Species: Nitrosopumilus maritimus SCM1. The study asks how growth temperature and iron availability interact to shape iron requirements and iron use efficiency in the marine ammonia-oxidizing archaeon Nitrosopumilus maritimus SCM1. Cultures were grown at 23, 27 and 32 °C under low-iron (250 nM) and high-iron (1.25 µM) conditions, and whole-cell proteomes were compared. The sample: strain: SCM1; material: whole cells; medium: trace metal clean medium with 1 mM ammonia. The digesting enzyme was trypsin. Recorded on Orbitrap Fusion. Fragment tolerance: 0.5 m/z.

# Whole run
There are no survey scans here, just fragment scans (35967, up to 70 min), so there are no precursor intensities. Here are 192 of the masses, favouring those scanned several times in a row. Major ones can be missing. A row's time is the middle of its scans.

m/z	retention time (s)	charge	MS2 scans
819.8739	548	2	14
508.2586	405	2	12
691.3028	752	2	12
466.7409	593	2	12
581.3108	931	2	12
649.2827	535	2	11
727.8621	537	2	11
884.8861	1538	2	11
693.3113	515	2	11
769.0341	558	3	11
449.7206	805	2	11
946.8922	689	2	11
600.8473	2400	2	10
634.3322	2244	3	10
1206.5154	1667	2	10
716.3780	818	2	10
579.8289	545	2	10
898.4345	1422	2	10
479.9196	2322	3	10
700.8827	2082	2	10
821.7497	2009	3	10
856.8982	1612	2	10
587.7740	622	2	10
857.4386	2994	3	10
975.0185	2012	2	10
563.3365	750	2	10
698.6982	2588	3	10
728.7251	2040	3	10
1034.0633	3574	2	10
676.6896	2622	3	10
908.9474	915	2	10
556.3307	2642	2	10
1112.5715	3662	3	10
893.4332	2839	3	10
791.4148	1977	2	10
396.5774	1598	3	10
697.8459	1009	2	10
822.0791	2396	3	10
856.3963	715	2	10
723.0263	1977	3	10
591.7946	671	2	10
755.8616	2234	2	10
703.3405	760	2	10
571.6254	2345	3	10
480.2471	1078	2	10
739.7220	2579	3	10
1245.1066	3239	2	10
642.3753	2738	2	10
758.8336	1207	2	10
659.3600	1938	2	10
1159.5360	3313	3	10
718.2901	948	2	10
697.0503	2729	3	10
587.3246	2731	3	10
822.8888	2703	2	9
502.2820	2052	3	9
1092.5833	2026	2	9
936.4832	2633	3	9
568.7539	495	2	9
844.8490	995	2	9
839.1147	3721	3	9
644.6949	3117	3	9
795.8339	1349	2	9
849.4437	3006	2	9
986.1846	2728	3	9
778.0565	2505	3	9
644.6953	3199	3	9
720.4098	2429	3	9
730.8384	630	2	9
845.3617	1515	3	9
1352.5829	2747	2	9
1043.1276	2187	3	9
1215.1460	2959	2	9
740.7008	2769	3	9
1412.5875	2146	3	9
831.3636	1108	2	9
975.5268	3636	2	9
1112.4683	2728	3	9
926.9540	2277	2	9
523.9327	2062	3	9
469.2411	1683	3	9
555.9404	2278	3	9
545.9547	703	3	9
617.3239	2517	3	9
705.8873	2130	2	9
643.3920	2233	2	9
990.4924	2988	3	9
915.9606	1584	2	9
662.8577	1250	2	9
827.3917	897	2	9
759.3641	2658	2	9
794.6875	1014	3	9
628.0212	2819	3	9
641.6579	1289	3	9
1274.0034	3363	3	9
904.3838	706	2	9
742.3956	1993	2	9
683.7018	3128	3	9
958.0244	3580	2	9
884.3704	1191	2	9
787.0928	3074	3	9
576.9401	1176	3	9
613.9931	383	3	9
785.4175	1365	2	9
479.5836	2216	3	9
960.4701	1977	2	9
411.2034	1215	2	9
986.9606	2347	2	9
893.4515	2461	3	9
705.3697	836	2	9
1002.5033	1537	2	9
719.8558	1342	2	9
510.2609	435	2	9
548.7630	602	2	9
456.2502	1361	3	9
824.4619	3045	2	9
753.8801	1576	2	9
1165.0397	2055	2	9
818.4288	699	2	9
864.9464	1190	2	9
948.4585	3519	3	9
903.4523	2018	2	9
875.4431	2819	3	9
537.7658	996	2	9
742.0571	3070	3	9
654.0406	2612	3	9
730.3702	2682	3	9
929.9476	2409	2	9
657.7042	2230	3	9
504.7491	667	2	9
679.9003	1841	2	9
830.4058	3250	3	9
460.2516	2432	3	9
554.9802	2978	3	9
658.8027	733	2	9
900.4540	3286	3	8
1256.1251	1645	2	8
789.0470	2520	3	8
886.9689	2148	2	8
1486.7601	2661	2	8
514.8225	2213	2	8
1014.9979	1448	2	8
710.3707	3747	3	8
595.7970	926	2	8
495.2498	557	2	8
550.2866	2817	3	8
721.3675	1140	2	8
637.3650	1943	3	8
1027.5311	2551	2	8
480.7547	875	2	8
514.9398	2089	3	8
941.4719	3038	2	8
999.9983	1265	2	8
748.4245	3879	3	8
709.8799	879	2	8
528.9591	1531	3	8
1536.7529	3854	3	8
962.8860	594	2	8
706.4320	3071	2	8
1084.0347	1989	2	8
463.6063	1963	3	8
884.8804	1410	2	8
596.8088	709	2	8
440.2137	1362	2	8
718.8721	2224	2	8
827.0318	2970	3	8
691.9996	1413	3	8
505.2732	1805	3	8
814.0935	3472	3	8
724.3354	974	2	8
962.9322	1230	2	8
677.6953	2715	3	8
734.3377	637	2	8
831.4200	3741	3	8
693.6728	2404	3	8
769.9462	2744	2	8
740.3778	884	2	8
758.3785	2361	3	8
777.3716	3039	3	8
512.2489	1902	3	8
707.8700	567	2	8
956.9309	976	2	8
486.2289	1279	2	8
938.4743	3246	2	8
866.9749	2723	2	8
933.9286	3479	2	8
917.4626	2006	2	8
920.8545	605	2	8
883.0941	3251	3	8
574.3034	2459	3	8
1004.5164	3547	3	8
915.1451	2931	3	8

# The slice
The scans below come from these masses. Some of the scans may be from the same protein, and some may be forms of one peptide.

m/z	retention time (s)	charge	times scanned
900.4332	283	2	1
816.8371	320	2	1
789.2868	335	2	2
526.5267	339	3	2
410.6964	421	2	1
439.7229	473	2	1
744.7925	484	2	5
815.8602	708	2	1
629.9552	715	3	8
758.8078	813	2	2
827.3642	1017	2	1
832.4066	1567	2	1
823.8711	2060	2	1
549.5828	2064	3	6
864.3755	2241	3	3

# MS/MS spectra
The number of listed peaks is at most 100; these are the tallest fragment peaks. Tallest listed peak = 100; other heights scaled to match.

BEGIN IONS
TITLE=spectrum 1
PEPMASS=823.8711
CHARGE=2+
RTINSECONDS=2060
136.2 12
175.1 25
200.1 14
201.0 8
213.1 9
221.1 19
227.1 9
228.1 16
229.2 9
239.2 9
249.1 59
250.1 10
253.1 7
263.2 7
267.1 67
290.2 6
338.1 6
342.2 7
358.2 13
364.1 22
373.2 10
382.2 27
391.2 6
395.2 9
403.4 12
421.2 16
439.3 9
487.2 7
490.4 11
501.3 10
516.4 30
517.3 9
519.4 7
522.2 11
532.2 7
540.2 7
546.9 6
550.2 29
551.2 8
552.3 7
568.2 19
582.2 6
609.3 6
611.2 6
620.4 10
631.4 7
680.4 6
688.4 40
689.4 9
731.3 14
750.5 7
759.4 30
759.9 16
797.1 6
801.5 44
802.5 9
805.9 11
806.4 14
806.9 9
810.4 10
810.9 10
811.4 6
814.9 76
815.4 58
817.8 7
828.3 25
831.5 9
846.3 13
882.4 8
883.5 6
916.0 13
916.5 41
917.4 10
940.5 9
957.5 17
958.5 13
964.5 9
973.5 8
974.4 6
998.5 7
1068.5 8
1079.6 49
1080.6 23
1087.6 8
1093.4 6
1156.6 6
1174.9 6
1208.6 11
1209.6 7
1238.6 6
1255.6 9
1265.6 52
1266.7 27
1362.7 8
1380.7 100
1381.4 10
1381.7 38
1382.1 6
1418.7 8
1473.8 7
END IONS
Peak labels:
- 136.2: imm Y
- 175.1: y1+
- 239.2: a2+
- 249.1: b2-H2O+
- 267.1: b2+
- 290.2: y2+
- 364.1: b3-H2O+
- 382.2: b3+
- 403.4: y3+
- 421.2: b4-H2O+
- 439.3: b4+
- 516.4: y4+
- 517.3: y4+ M+1
- 540.2: a5+
- 550.2: b5-H2O+
- 568.2: b5+
- 631.4: y5+
- 688.4: y6+
- 689.4: y6+ M+1
- 731.3: b6+
- 750.5: y13-H2O++
- 759.4: y13++
- 801.5: y7+
- 802.5: y7+ M+1
- 814.9: parent-H2O++
- 828.3: b7-H2O+
- 846.3: b7+
- 916.5: y8+
- 917.4: y8+ M+1
- 998.5: b9-H2O+
- 1079.6: y9+
- 1080.6: y9+ M+1
- 1208.6: y10+
- 1209.6: y10+ M+1
- 1265.6: y11+
- 1266.7: y11+ M+1
- 1362.7: y12-H2O+
- 1380.7: y12+
Suggested sequence: EHDGEYDLGDLLDR
How sure: 0.99

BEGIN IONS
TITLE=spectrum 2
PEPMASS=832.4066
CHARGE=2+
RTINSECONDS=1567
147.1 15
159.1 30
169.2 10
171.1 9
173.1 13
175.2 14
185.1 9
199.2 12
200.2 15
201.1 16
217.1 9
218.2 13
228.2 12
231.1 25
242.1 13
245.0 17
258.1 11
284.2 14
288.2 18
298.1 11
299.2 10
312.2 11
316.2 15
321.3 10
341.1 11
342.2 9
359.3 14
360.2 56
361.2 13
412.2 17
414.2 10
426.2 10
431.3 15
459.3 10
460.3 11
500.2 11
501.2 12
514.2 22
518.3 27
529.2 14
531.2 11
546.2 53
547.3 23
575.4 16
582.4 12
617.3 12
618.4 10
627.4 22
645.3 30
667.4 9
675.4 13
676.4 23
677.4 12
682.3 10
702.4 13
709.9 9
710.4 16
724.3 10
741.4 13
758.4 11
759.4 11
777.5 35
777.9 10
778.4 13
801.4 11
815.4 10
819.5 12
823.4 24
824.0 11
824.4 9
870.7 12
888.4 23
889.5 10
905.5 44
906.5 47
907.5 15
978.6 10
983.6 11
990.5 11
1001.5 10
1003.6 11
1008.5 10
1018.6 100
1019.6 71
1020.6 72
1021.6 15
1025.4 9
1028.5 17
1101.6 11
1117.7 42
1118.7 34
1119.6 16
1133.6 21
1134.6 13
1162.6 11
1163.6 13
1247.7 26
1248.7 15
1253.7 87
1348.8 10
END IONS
Peak labels:
- 147.1: y1+
- 173.1: b2+
- 288.2: b3+
- 460.3: y4+
- 514.2: b5-NH3+
- 531.2: b5+
- 627.4: b6-NH3+
- 758.4: b7+
- 819.5: y7+
- 823.4: parent-H2O++
- 906.5: y8+
- 907.5: y8+ M+1
- 1003.6: y9-NH3+
- 1020.6: y9+
- 1021.6: y9+ M+1
- 1133.6: y10+
- 1134.6: y10+ M+1
- 1247.7: y11+
- 1248.7: y11+ M+1
Suggested sequence: TADENLNSETESLLK
How sure: 0.99

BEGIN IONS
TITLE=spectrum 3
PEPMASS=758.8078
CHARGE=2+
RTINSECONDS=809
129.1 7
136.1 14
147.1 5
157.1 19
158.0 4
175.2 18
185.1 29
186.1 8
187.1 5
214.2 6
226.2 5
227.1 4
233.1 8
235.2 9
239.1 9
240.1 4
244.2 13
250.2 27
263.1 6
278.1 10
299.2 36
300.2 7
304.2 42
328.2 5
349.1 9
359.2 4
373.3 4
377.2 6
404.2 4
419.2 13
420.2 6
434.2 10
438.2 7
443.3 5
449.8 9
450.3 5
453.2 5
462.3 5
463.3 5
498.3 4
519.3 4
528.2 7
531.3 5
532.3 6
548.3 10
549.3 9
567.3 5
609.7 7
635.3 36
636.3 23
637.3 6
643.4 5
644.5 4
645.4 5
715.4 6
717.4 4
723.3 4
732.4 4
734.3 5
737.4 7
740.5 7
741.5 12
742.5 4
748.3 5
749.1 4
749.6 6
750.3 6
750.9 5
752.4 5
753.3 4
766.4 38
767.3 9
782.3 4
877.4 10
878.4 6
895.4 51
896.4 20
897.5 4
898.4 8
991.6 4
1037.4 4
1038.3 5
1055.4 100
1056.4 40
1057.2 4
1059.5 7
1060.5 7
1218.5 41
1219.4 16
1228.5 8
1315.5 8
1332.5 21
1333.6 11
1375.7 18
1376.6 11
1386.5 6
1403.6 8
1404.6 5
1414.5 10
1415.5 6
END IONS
Peak labels:
- 136.1: imm Y
- 157.1: a2+ or y1-H2O+
- 175.2: y1+
- 185.1: b2+
- 299.2: b3+
- 304.2: y2+
- 419.2: y3+
- 434.2: a4+
- 462.3: b4+
- 531.3: y4-NH3+
- 548.3: y4+
- 635.3: y5+
- 723.3: a6+
- 734.3: b6-NH3+
- 748.3: y6-H2O+
- 766.4: y6+
- 767.3: y6+ M+1
- 877.4: y7-H2O+
- 895.4: y7+
- 896.4: y7+ M+1
- 1037.4: y8-H2O+
- 1055.4: y8+
- 1056.4: y8+ M+1
- 1218.5: y9+
- 1219.4: y9+ M+1
- 1315.5: y10-NH3+
- 1332.5: y10+
- 1333.6: y10+ M+1
- 1386.5: y11-NH3+
- 1403.6: y11+
- 1404.6: y11+ M+1
Suggested sequence: LANYC[+57.0215]EMSEDER
How sure: 0.99

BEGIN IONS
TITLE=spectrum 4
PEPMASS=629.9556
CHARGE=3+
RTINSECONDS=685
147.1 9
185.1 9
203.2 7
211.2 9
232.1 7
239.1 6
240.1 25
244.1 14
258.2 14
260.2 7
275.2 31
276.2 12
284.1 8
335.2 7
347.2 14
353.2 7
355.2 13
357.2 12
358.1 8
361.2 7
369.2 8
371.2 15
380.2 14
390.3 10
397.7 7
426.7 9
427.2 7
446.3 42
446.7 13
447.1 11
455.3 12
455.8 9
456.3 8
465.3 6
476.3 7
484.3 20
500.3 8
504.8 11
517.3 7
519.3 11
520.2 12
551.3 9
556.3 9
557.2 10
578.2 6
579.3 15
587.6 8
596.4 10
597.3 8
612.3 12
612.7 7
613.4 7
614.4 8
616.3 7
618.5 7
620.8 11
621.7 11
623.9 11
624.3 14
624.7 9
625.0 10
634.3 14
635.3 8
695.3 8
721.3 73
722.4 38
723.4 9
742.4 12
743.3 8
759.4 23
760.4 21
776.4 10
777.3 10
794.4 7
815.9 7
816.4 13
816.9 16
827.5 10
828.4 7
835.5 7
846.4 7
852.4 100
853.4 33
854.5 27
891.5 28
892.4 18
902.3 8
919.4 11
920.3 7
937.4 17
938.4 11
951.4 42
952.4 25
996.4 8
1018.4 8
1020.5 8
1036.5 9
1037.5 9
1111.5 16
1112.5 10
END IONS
Peak labels:
- 147.1: y1+
- 240.1: b2-H2O+
- 258.2: b2+
- 260.2: y4++
- 275.2: y2+
- 353.2: b3-H2O+
- 361.2: y6++
- 371.2: b3+ or y9+++
- 390.3: y3+
- 426.7: y7++
- 476.3: y8++
- 500.3: b4+
- 519.3: y4+
- 556.3: y9++
- 596.4: b5-H2O+
- 614.4: b5+
- 616.3: y5-H2O+
- 624.3: parent-H2O+++
- 634.3: y5+
- 721.3: y6+
- 722.4: y6+ M+1
- 759.4: b6-H2O+ or y12++
- 777.3: b6+
- 815.9: y13++
- 852.4: y7+
- 853.4: y7+ M+1
- 919.4: b7-H2O+
- 920.3: b7-H2O+ M+1
- 937.4: b7+
- 938.4: b7+ M+1
- 951.4: y8+
- 952.4: y8+ M+1
- 1018.4: b8-H2O+
- 1036.5: b8+
- 1111.5: y9+
- 1112.5: y9+ M+1
Suggested sequence: EKLENYC[+57.0215]VMSDEDKK
How sure: 0.99

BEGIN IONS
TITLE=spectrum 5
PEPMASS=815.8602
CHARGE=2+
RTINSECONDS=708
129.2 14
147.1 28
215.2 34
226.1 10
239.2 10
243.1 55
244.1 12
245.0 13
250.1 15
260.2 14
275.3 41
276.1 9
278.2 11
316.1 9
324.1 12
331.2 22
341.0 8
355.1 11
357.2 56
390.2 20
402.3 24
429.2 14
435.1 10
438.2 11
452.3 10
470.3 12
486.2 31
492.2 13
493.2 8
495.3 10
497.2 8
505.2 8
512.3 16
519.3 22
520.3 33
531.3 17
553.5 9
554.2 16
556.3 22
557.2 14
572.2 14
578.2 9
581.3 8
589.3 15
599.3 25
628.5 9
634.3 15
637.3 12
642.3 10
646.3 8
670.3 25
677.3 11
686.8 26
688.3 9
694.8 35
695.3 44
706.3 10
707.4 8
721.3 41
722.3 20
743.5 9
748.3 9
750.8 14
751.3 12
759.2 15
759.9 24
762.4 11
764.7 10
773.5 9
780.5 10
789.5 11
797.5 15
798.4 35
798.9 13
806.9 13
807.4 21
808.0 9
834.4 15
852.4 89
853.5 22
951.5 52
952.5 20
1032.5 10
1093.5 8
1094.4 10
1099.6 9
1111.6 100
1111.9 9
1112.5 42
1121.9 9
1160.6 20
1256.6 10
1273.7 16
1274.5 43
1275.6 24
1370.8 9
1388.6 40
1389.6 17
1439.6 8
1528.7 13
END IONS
Relative to scan 4, this peptide measures about 257.14 Da lighter. Shared peaks include scan 4's y3+, y4+, y5+, y6+, y7+, y8+, y9+ and y9++. Shifted by that mass: scan 4's b4+ to 243.1 (b2+ here), b5+ to 357.2 (b3+ here), b6+ to 520.3 (b4+ here).
Peak labels:
- 147.1: y1+
- 215.2: a2+
- 243.1: b2+
- 275.3: y2+
- 357.2: b3+
- 390.2: y3+
- 492.2: a4+
- 519.3: y4+
- 520.3: b4+
- 556.3: y9++
- 634.3: y5+
- 695.3: y11++
- 721.3: y6+
- 722.3: y6+ M+1
- 762.4: b6-NH3+
- 806.9: parent-H2O++
- 834.4: y7-H2O+
- 852.4: y7+
- 853.5: y7+ M+1
- 951.5: y8+
- 952.5: y8+ M+1
- 1093.5: y9-H2O+
- 1094.4: b9-H2O+ or y9-NH3+
- 1111.6: y9+
- 1256.6: y10-H2O+
- 1274.5: y10+
- 1275.6: y10+ M+1
- 1388.6: y11+
- 1389.6: y11+ M+1
Suggested sequence: LENYC[+57.0215]VMSDEDKK
How sure: 0.99

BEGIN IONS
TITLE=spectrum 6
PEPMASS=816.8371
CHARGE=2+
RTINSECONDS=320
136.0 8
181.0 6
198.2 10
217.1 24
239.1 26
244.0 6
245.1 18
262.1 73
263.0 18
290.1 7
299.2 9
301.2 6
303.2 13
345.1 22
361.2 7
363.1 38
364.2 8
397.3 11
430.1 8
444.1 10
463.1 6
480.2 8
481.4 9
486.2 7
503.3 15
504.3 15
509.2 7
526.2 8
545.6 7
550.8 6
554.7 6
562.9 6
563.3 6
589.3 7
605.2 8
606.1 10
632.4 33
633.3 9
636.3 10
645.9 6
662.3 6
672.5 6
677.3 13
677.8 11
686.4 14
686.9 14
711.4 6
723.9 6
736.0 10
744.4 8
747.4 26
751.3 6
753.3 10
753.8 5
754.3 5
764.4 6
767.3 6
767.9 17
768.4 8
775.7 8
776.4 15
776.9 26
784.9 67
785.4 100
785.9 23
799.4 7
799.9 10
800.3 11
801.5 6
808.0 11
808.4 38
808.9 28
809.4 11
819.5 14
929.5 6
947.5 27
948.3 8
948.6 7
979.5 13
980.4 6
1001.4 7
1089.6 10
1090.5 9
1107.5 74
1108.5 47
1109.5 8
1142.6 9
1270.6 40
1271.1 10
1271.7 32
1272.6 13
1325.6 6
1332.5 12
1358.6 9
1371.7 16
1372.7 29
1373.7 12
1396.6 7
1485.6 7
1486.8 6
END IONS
Peak labels:
- 136.0: imm Y
- 244.0: b2-H2O+
- 245.1: b2-NH3+
- 262.1: b2+
- 303.2: y2+
- 345.1: b3-H2O+
- 363.1: b3+
- 364.2: b3+ M+1
- 503.3: y4+
- 509.2: b4-NH3+
- 526.2: b4+
- 632.4: y5+
- 633.3: y5+ M+1
- 686.4: b5+ or y11++
- 747.4: y6+
- 808.0: parent-H2O++
- 929.5: y8-H2O+
- 947.5: y8+
- 1001.4: b8+
- 1107.5: y9+
- 1108.5: y9+ M+1
- 1270.6: y10+
- 1371.7: y11+
- 1485.6: y12+
- 1486.8: y12+ M+1
Suggested sequence: M[+15.9949]NTYC[+57.0215]EADEAERK
How sure: 0.99

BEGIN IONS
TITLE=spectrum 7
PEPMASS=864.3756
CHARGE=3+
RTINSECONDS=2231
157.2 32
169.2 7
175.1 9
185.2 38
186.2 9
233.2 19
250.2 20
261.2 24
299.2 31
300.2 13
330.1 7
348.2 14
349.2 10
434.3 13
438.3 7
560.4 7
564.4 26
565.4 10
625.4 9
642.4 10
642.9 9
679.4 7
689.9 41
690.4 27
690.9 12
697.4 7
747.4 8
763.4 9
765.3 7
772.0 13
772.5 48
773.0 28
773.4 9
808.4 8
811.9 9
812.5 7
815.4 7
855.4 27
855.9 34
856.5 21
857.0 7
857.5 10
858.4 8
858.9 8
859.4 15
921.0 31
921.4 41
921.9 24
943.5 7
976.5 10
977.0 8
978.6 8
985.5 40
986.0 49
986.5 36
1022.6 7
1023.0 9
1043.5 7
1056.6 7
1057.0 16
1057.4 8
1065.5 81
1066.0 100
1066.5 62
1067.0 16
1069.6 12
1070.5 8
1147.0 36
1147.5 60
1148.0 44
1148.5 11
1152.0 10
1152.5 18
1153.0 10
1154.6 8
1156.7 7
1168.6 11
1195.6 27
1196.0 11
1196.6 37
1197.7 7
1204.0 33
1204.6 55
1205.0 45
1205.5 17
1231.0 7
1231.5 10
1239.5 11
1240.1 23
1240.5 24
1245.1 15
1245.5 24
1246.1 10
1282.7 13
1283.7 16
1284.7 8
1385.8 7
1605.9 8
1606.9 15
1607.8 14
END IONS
Against scan 3, this peptide measures about 1074.50 Da heavier. Shared peaks include that scan's b2+, b3+ and y1+.
Peak labels:
- 157.2: a2+
- 175.1: y1+
- 185.2: b2+
- 299.2: b3+
- 434.3: a4+
- 564.4: y4+
- 565.4: y4+ M+1
- 625.4: y10++
- 679.4: y5+
- 689.9: y11++
- 747.4: y12++
- 765.3: y18+++
- 811.9: y13++
- 855.4: y14++
- 921.0: y15++
- 976.5: y16-H2O++
- 978.6: y8+
- 985.5: y16++
- 1056.6: y17-H2O++
- 1065.5: y17++
- 1147.5: y18++
- 1152.5: b19++
- 1204.0: y19++
- 1239.5: y20++
Suggested sequence: LANYC[+57.0215]EMSEDERDDAIDEFIR
How sure: 0.99

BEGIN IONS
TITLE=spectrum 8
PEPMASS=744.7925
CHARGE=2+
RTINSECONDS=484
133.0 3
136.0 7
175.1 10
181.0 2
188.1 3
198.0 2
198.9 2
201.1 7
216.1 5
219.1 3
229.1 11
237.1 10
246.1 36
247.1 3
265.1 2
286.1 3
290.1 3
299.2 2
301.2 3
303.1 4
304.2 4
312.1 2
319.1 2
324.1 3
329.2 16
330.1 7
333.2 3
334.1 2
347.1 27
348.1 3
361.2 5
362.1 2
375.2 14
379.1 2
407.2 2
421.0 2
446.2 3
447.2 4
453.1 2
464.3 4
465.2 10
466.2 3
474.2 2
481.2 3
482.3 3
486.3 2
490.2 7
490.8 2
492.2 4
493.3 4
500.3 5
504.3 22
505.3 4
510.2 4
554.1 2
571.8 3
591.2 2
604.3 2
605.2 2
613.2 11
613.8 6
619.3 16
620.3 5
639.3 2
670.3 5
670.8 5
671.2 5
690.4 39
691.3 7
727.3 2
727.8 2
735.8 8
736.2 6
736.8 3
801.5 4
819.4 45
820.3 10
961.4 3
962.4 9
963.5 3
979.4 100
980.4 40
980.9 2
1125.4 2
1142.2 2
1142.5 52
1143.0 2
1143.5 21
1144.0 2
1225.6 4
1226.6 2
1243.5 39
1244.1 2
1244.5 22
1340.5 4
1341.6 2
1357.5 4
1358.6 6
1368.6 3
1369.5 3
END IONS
Peak labels:
- 136.0: imm Y
- 175.1: y1+
- 229.1: b2-NH3+
- 246.1: b2+
- 286.1: y2-H2O+
- 304.2: y2+
- 329.2: b3-H2O+
- 347.1: b3+
- 375.2: y3+
- 490.2: y8++
- 492.2: b4-H2O+
- 504.3: y4+
- 505.3: y4+ M+1
- 510.2: b4+
- 571.8: y9++
- 613.2: y10-H2O++
- 619.3: y5+
- 620.3: y5+ M+1
- 670.3: b5+
- 690.4: y6+
- 691.3: y6+ M+1
- 735.8: parent-H2O++
- 801.5: y7-H2O+
- 819.4: y7+
- 820.3: y7+ M+1
- 961.4: y8-H2O+
- 962.4: y8-NH3+
- 963.5: y8-NH3+ M+1
- 979.4: y8+
- 980.4: y8+ M+1
- 1125.4: y9-NH3+
- 1142.5: y9+
- 1225.6: y10-H2O+
- 1226.6: y10-H2O+ M+1
- 1243.5: y10+
- 1340.5: y11-NH3+
- 1341.6: y11-NH3+ M+1
- 1357.5: y11+
Suggested sequence: MNTYC[+57.0215]EADEAER
How sure: 0.99

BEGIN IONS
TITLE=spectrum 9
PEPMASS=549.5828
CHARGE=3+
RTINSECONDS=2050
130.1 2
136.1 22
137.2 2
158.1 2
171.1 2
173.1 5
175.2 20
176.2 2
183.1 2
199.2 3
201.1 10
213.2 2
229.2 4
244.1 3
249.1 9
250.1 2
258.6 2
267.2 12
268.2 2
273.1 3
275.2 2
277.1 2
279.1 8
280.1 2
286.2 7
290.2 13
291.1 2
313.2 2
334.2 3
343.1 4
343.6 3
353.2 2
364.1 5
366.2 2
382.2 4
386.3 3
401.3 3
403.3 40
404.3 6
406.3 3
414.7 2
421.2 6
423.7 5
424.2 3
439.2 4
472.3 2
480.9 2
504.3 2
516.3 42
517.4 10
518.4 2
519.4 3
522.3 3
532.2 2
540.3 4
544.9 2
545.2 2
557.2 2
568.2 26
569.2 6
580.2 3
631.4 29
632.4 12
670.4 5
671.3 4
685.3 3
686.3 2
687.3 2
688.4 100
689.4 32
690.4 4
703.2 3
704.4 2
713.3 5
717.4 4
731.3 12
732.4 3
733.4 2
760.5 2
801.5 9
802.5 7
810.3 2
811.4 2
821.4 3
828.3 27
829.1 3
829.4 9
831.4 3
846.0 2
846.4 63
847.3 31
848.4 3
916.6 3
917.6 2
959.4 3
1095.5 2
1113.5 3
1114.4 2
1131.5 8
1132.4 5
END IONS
The same neutral mass as scan 1, at another charge and at about the same time. The peaks in common include scan 1's y1+, y2+, y3+, y4+, y5+, y6+, y7+ and y8+.
Peak labels:
- 136.1: imm Y
- 158.1: y1-NH3+
- 175.2: y1+
- 249.1: b2-H2O+
- 267.2: b2+
- 273.1: y2-NH3+
- 290.2: y2+
- 382.2: b3+
- 386.3: y3-NH3+
- 401.3: y7++
- 403.3: y3+
- 404.3: y3+ M+1
- 421.2: b4-H2O+
- 423.7: b7++
- 439.2: b4+
- 516.3: y4+
- 517.4: y4+ M+1
- 568.2: b5+
- 569.2: b5+ M+1
- 631.4: y5+
- 632.4: y5+ M+1
- 688.4: y6+
- 689.4: y6+ M+1
- 713.3: b6-H2O+
- 731.3: b6+
- 732.4: b6+ M+1
- 801.5: y7+
- 828.3: b7-H2O+
- 846.4: b7+
- 847.3: b7+ M+1
- 916.6: y8+
- 917.6: y8+ M+1
- 959.4: b8+
- 1113.5: b10-H2O+
- 1114.4: b10-H2O+ M+1
- 1131.5: b10+
- 1132.4: b10+ M+1
Suggested sequence: EHDGEYDLGDLLDR
How sure: 0.99

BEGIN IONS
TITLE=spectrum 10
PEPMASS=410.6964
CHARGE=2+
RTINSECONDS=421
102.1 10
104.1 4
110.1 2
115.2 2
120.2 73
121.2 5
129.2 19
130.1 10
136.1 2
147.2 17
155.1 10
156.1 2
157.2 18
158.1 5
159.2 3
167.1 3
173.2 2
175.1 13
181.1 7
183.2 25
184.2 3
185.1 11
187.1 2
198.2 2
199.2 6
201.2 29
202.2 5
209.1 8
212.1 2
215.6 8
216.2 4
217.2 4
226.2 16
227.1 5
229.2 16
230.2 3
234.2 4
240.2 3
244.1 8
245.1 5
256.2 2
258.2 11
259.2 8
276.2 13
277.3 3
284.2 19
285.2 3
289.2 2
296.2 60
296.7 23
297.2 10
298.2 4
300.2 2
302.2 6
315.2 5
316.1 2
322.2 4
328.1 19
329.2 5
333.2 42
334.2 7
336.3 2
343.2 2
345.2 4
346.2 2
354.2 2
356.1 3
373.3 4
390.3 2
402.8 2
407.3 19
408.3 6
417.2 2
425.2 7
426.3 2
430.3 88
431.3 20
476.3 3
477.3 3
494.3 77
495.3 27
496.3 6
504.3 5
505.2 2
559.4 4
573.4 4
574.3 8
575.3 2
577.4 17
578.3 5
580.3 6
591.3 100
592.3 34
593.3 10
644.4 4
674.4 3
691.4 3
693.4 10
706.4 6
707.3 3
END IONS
Peak labels:
- 102.1: a1+
- 120.2: imm F
- 129.2: y1-H2O+
- 147.2: y1+
- 216.2: a2+
- 226.2: b2-H2O+
- 244.1: b2+
- 258.2: y2-H2O+
- 276.2: y2+
- 315.2: y3-H2O+
- 333.2: y3+
- 373.3: b3-H2O+
- 430.3: y4+
- 431.3: y4+ M+1
- 559.4: y5-H2O+
- 577.4: y5+
- 578.3: y5+ M+1
- 691.4: y6+
Suggested sequence: ENFPGEK
How sure: 0.99

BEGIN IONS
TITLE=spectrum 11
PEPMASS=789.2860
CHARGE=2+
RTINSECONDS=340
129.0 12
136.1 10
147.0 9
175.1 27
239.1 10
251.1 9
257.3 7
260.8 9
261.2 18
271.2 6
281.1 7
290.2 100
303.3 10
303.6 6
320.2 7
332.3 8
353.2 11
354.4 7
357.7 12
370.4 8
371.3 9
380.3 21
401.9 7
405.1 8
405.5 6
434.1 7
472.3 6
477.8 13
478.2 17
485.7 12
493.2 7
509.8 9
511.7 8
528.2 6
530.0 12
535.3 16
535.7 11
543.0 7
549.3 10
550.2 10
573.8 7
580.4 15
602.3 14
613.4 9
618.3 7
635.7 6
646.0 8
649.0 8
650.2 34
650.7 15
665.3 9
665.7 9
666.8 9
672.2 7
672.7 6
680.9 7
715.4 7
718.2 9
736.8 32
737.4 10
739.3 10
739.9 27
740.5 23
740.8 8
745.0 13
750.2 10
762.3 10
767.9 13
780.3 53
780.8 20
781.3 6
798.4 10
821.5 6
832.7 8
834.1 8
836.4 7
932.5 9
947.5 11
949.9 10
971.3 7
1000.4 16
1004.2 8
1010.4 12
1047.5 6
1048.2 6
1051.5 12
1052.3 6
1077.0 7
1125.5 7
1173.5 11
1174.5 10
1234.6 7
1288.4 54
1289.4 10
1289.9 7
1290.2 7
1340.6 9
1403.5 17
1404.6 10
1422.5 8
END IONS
Peak labels:
- 175.1: y1+
- 251.1: a2+
- 261.2: b2-H2O+
- 290.2: y2+
- 405.1: y3+
- 477.8: y7++
- 535.3: y8++
- 618.3: y5-NH3+
- 650.2: y10++
- 762.3: b6-H2O+
- 798.4: y6+
- 1173.5: b9+
- 1174.5: b9+ M+1
- 1288.4: b10+
- 1289.4: b10+ M+1
- 1403.5: b11+
- 1404.6: b11+ M+1
Suggested sequence: YDDDDRYDDDDR
How sure: 0.99

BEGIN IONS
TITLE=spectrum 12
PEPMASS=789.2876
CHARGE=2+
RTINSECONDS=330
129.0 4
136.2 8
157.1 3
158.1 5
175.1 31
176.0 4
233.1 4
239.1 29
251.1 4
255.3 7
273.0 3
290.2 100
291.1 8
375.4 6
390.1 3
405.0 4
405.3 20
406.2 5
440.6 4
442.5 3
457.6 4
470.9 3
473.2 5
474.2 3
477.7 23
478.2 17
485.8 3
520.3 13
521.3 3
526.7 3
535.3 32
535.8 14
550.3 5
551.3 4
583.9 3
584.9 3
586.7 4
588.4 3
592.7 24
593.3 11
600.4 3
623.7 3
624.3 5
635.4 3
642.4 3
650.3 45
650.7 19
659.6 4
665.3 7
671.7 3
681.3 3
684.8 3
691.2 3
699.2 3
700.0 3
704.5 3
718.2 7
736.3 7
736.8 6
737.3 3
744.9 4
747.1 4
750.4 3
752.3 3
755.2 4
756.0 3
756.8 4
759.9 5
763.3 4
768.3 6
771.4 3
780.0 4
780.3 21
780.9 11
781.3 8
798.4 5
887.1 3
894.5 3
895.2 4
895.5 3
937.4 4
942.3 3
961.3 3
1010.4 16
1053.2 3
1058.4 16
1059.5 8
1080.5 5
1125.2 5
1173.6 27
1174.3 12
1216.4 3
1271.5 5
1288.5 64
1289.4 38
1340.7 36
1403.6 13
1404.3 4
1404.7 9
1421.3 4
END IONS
Same precursor as scan 11 and at about the same time. Shared peaks include scan 11's b11+, y1+, y2+, y3+, y6+, y7++, y8++ and y10++.
Peak labels:
- 175.1: y1+
- 251.1: a2+
- 290.2: y2+
- 405.3: y3+
- 406.2: y3+ M+1
- 477.7: y7++
- 520.3: y4+
- 521.3: y4+ M+1
- 535.3: y8++
- 592.7: y9++
- 624.3: b5+
- 635.4: y5+
- 650.3: y10++
- 763.3: b6-NH3+
- 798.4: y6+
- 937.4: y7-NH3+
- 1058.4: b8+
- 1059.5: b8+ M+1
- 1173.6: b9+
- 1271.5: b10-NH3+
- 1288.5: b10+
- 1289.4: b10+ M+1
- 1403.6: b11+
Suggested sequence: YDDDDRYDDDDR
How sure: 0.99

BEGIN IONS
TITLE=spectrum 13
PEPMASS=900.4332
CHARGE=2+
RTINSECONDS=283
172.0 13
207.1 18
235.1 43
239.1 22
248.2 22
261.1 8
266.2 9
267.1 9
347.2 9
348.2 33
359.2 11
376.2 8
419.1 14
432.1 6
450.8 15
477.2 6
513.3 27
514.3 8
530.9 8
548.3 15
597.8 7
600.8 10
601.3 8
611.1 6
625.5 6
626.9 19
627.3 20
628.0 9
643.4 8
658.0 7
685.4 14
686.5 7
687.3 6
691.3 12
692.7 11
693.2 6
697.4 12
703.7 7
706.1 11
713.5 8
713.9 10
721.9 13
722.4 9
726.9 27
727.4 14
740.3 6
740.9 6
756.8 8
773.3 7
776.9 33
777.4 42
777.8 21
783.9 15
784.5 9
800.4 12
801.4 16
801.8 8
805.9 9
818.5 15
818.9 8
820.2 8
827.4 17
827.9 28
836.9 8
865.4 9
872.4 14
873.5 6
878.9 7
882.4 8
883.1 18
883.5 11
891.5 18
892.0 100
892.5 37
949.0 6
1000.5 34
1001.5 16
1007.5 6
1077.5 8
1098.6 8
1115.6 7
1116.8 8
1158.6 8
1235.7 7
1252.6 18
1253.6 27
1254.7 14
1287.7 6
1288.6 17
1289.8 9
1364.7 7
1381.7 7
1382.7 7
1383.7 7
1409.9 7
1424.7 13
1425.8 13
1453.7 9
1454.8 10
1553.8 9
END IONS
Peak labels:
- 207.1: a2+
- 235.1: b2+
- 248.2: y2+
- 348.2: b3+
- 359.2: y3-NH3+
- 376.2: y3+
- 419.1: b4+
- 513.3: y4+
- 514.3: y4+ M+1
- 548.3: b5+
- 626.9: y10++
- 685.4: b6+
- 686.5: b6+ M+1
- 691.3: y11++
- 726.9: y12++
- 776.9: b13++
- 800.4: b7+
- 827.4: b14++
- 872.4: y7+
- 873.5: y7+ M+1
- 891.5: parent-H2O++
- 1000.5: y8+
- 1001.5: y8+ M+1
- 1115.6: y9+
- 1158.6: b10+
- 1235.7: y10-NH3+
- 1252.6: y10+
- 1287.7: b11+
- 1364.7: y11-NH3+
- 1381.7: y11+
- 1382.7: y11+ M+1
- 1424.7: b12+
- 1425.8: b12+ M+1
Suggested sequence: AYIAEHDKTEEHQTK
How sure: 0.99

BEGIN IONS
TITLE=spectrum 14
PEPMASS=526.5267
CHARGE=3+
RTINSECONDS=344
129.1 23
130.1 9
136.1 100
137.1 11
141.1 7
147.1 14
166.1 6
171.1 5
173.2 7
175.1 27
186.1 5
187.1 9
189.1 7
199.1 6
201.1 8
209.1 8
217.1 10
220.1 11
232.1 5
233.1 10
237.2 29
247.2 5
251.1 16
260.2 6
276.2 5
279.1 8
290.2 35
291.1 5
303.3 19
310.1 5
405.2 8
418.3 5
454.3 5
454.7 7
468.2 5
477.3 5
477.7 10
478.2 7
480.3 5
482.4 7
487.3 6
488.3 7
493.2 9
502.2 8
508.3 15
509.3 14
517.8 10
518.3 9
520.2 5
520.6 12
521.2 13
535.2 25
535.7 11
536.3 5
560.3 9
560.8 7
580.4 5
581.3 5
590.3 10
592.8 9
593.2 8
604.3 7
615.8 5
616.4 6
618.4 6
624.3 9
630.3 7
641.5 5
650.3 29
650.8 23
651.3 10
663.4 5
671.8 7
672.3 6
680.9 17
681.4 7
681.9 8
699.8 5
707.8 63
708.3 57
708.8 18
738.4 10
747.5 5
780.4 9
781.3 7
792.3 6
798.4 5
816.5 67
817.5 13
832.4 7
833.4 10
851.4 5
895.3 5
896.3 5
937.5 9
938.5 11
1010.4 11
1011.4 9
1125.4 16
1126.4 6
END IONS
Same neutral mass as scan 11, at another charge and at about the same time. The peaks in common include scan 11's y1+, y2+, y3+, y6+, y7++, y8++ and y10++.
Peak labels:
- 136.1: imm Y
- 175.1: y1+
- 251.1: a2+
- 279.1: b2+
- 290.2: y2+
- 405.2: y3+
- 477.7: y7++
- 520.2: y4+
- 535.2: y8++
- 592.8: y9++
- 624.3: b5+
- 650.3: y10++
- 707.8: y11++
- 780.4: b6+
- 798.4: y6+
Suggested sequence: YDDDDRYDDDDR
How sure: 0.99

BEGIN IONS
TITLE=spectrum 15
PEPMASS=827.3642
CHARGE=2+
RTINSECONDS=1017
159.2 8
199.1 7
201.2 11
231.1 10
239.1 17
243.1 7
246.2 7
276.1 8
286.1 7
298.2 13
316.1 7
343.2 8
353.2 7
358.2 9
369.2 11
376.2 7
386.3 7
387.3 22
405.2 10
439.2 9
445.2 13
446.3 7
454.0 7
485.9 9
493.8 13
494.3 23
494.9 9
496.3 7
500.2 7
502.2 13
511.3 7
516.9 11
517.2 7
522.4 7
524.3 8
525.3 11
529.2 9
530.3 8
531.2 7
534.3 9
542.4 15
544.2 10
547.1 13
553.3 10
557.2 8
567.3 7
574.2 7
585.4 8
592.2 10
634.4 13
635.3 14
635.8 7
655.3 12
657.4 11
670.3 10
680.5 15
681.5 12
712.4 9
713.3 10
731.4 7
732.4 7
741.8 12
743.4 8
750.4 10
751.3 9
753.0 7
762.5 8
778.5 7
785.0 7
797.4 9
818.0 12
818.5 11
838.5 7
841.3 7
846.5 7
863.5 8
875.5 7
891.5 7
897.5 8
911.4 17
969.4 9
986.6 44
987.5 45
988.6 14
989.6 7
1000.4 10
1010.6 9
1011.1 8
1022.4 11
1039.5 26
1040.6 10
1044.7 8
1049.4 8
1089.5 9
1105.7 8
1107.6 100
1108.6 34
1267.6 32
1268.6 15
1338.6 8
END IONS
Peak labels:
- 286.1: b3+
- 369.2: b4-H2O+
- 387.3: b4+ or y4-H2O+
- 405.2: y4+
- 517.2: y5-NH3+
- 529.2: b5-H2O+
- 534.3: y5+
- 634.4: y11++
- 635.3: y6+
- 750.4: y7+
- 818.5: parent-H2O++
- 846.5: y8-NH3+
- 863.5: y8+
- 1010.6: y9+
- 1089.5: y10-H2O+
- 1107.6: y10+
- 1108.6: y10+ M+1
- 1267.6: y11+
- 1268.6: y11+ M+1
Suggested sequence: NGNTC[+57.0215]PFLDTESGNK
How sure: 0.99

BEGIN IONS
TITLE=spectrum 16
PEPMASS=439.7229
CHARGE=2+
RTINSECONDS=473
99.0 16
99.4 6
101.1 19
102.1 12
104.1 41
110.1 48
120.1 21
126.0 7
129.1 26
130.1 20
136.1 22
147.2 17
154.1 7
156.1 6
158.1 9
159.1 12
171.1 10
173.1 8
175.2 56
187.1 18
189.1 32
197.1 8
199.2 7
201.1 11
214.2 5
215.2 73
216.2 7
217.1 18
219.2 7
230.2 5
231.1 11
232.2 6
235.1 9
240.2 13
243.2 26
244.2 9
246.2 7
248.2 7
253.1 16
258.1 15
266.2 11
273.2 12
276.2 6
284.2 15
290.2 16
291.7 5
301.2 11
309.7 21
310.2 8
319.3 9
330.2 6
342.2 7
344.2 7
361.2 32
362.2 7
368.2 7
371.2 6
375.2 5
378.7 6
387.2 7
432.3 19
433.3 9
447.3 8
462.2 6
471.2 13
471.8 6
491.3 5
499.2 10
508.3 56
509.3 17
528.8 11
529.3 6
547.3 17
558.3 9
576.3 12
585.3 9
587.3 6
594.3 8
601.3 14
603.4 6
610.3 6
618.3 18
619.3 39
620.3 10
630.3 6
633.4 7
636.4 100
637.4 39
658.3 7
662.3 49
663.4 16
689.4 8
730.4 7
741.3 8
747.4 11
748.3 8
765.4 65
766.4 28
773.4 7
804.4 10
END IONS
Peak labels:
- 120.1: imm F
- 175.2: y1+
- 215.2: a2+
- 243.2: b2+
- 273.2: y2-NH3+
- 290.2: y2+
- 344.2: y3-NH3+
- 361.2: y3+
- 362.2: y3+ M+1
- 371.2: b3+
- 491.3: y4-NH3+
- 508.3: y4+
- 509.3: y4+ M+1
- 618.3: y5-H2O+
- 619.3: y5-NH3+
- 620.3: y5-NH3+ M+1
- 636.4: y5+
- 637.4: y5+ M+1
- 747.4: y6-H2O+
- 765.4: y6+
- 766.4: y6+ M+1
Suggested sequence: IEQFADR
How sure: 0.99

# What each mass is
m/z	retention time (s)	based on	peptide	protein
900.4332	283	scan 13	AYIAEHDKTEEHQTK	Periplasmic ligand-binding sensor protein (A9A475)
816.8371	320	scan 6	M[+15.9949]NTYC[+57.0215]EADEAERK	Periplasmic ligand-binding sensor protein (A9A475)
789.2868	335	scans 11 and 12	YDDDDRYDDDDR	Periplasmic ligand-binding sensor protein (A9A475)
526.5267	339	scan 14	YDDDDRYDDDDR	Periplasmic ligand-binding sensor protein (A9A475)
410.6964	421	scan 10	ENFPGEK	Periplasmic ligand-binding sensor protein (A9A475)
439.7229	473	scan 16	IEQFADR	Periplasmic ligand-binding sensor protein (A9A475)
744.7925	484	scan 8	MNTYC[+57.0215]EADEAER	Periplasmic ligand-binding sensor protein (A9A475)
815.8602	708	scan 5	LENYC[+57.0215]VMSDEDKK	Periplasmic ligand-binding sensor protein (A9A475)
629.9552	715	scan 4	EKLENYC[+57.0215]VMSDEDKK	Periplasmic ligand-binding sensor protein (A9A475)
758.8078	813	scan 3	LANYC[+57.0215]EMSEDER	Periplasmic ligand-binding sensor protein (A9A475)
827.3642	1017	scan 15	NGNTC[+57.0215]PFLDTESGNK	YkgJ family cysteine cluster protein (A9A208)
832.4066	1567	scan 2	TADENLNSETESLLK	YkgJ family cysteine cluster protein (A9A208)
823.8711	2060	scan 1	EHDGEYDLGDLLDR	Periplasmic ligand-binding sensor protein (A9A475)
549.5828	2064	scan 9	EHDGEYDLGDLLDR	Periplasmic ligand-binding sensor protein (A9A475)
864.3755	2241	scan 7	LANYC[+57.0215]EMSEDERDDAIDEFIR	Periplasmic ligand-binding sensor protein (A9A475)

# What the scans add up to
- Scans 1, 3, 4, 5, 6, 7, 8, 9, 10, 11, 12, 13, 14 and 16: 11 peptides of Periplasmic ligand-binding sensor protein (Nmar_0363, A9A475). These scans cover residues 37-48, 116-164 and 236-278 of its 528 residues.
- Scans 2 and 15: 2 peptides of YkgJ family cysteine cluster protein (Nmar_0525, A9A208). These scans cover residues 80-94 and 137-151 of its 187 residues.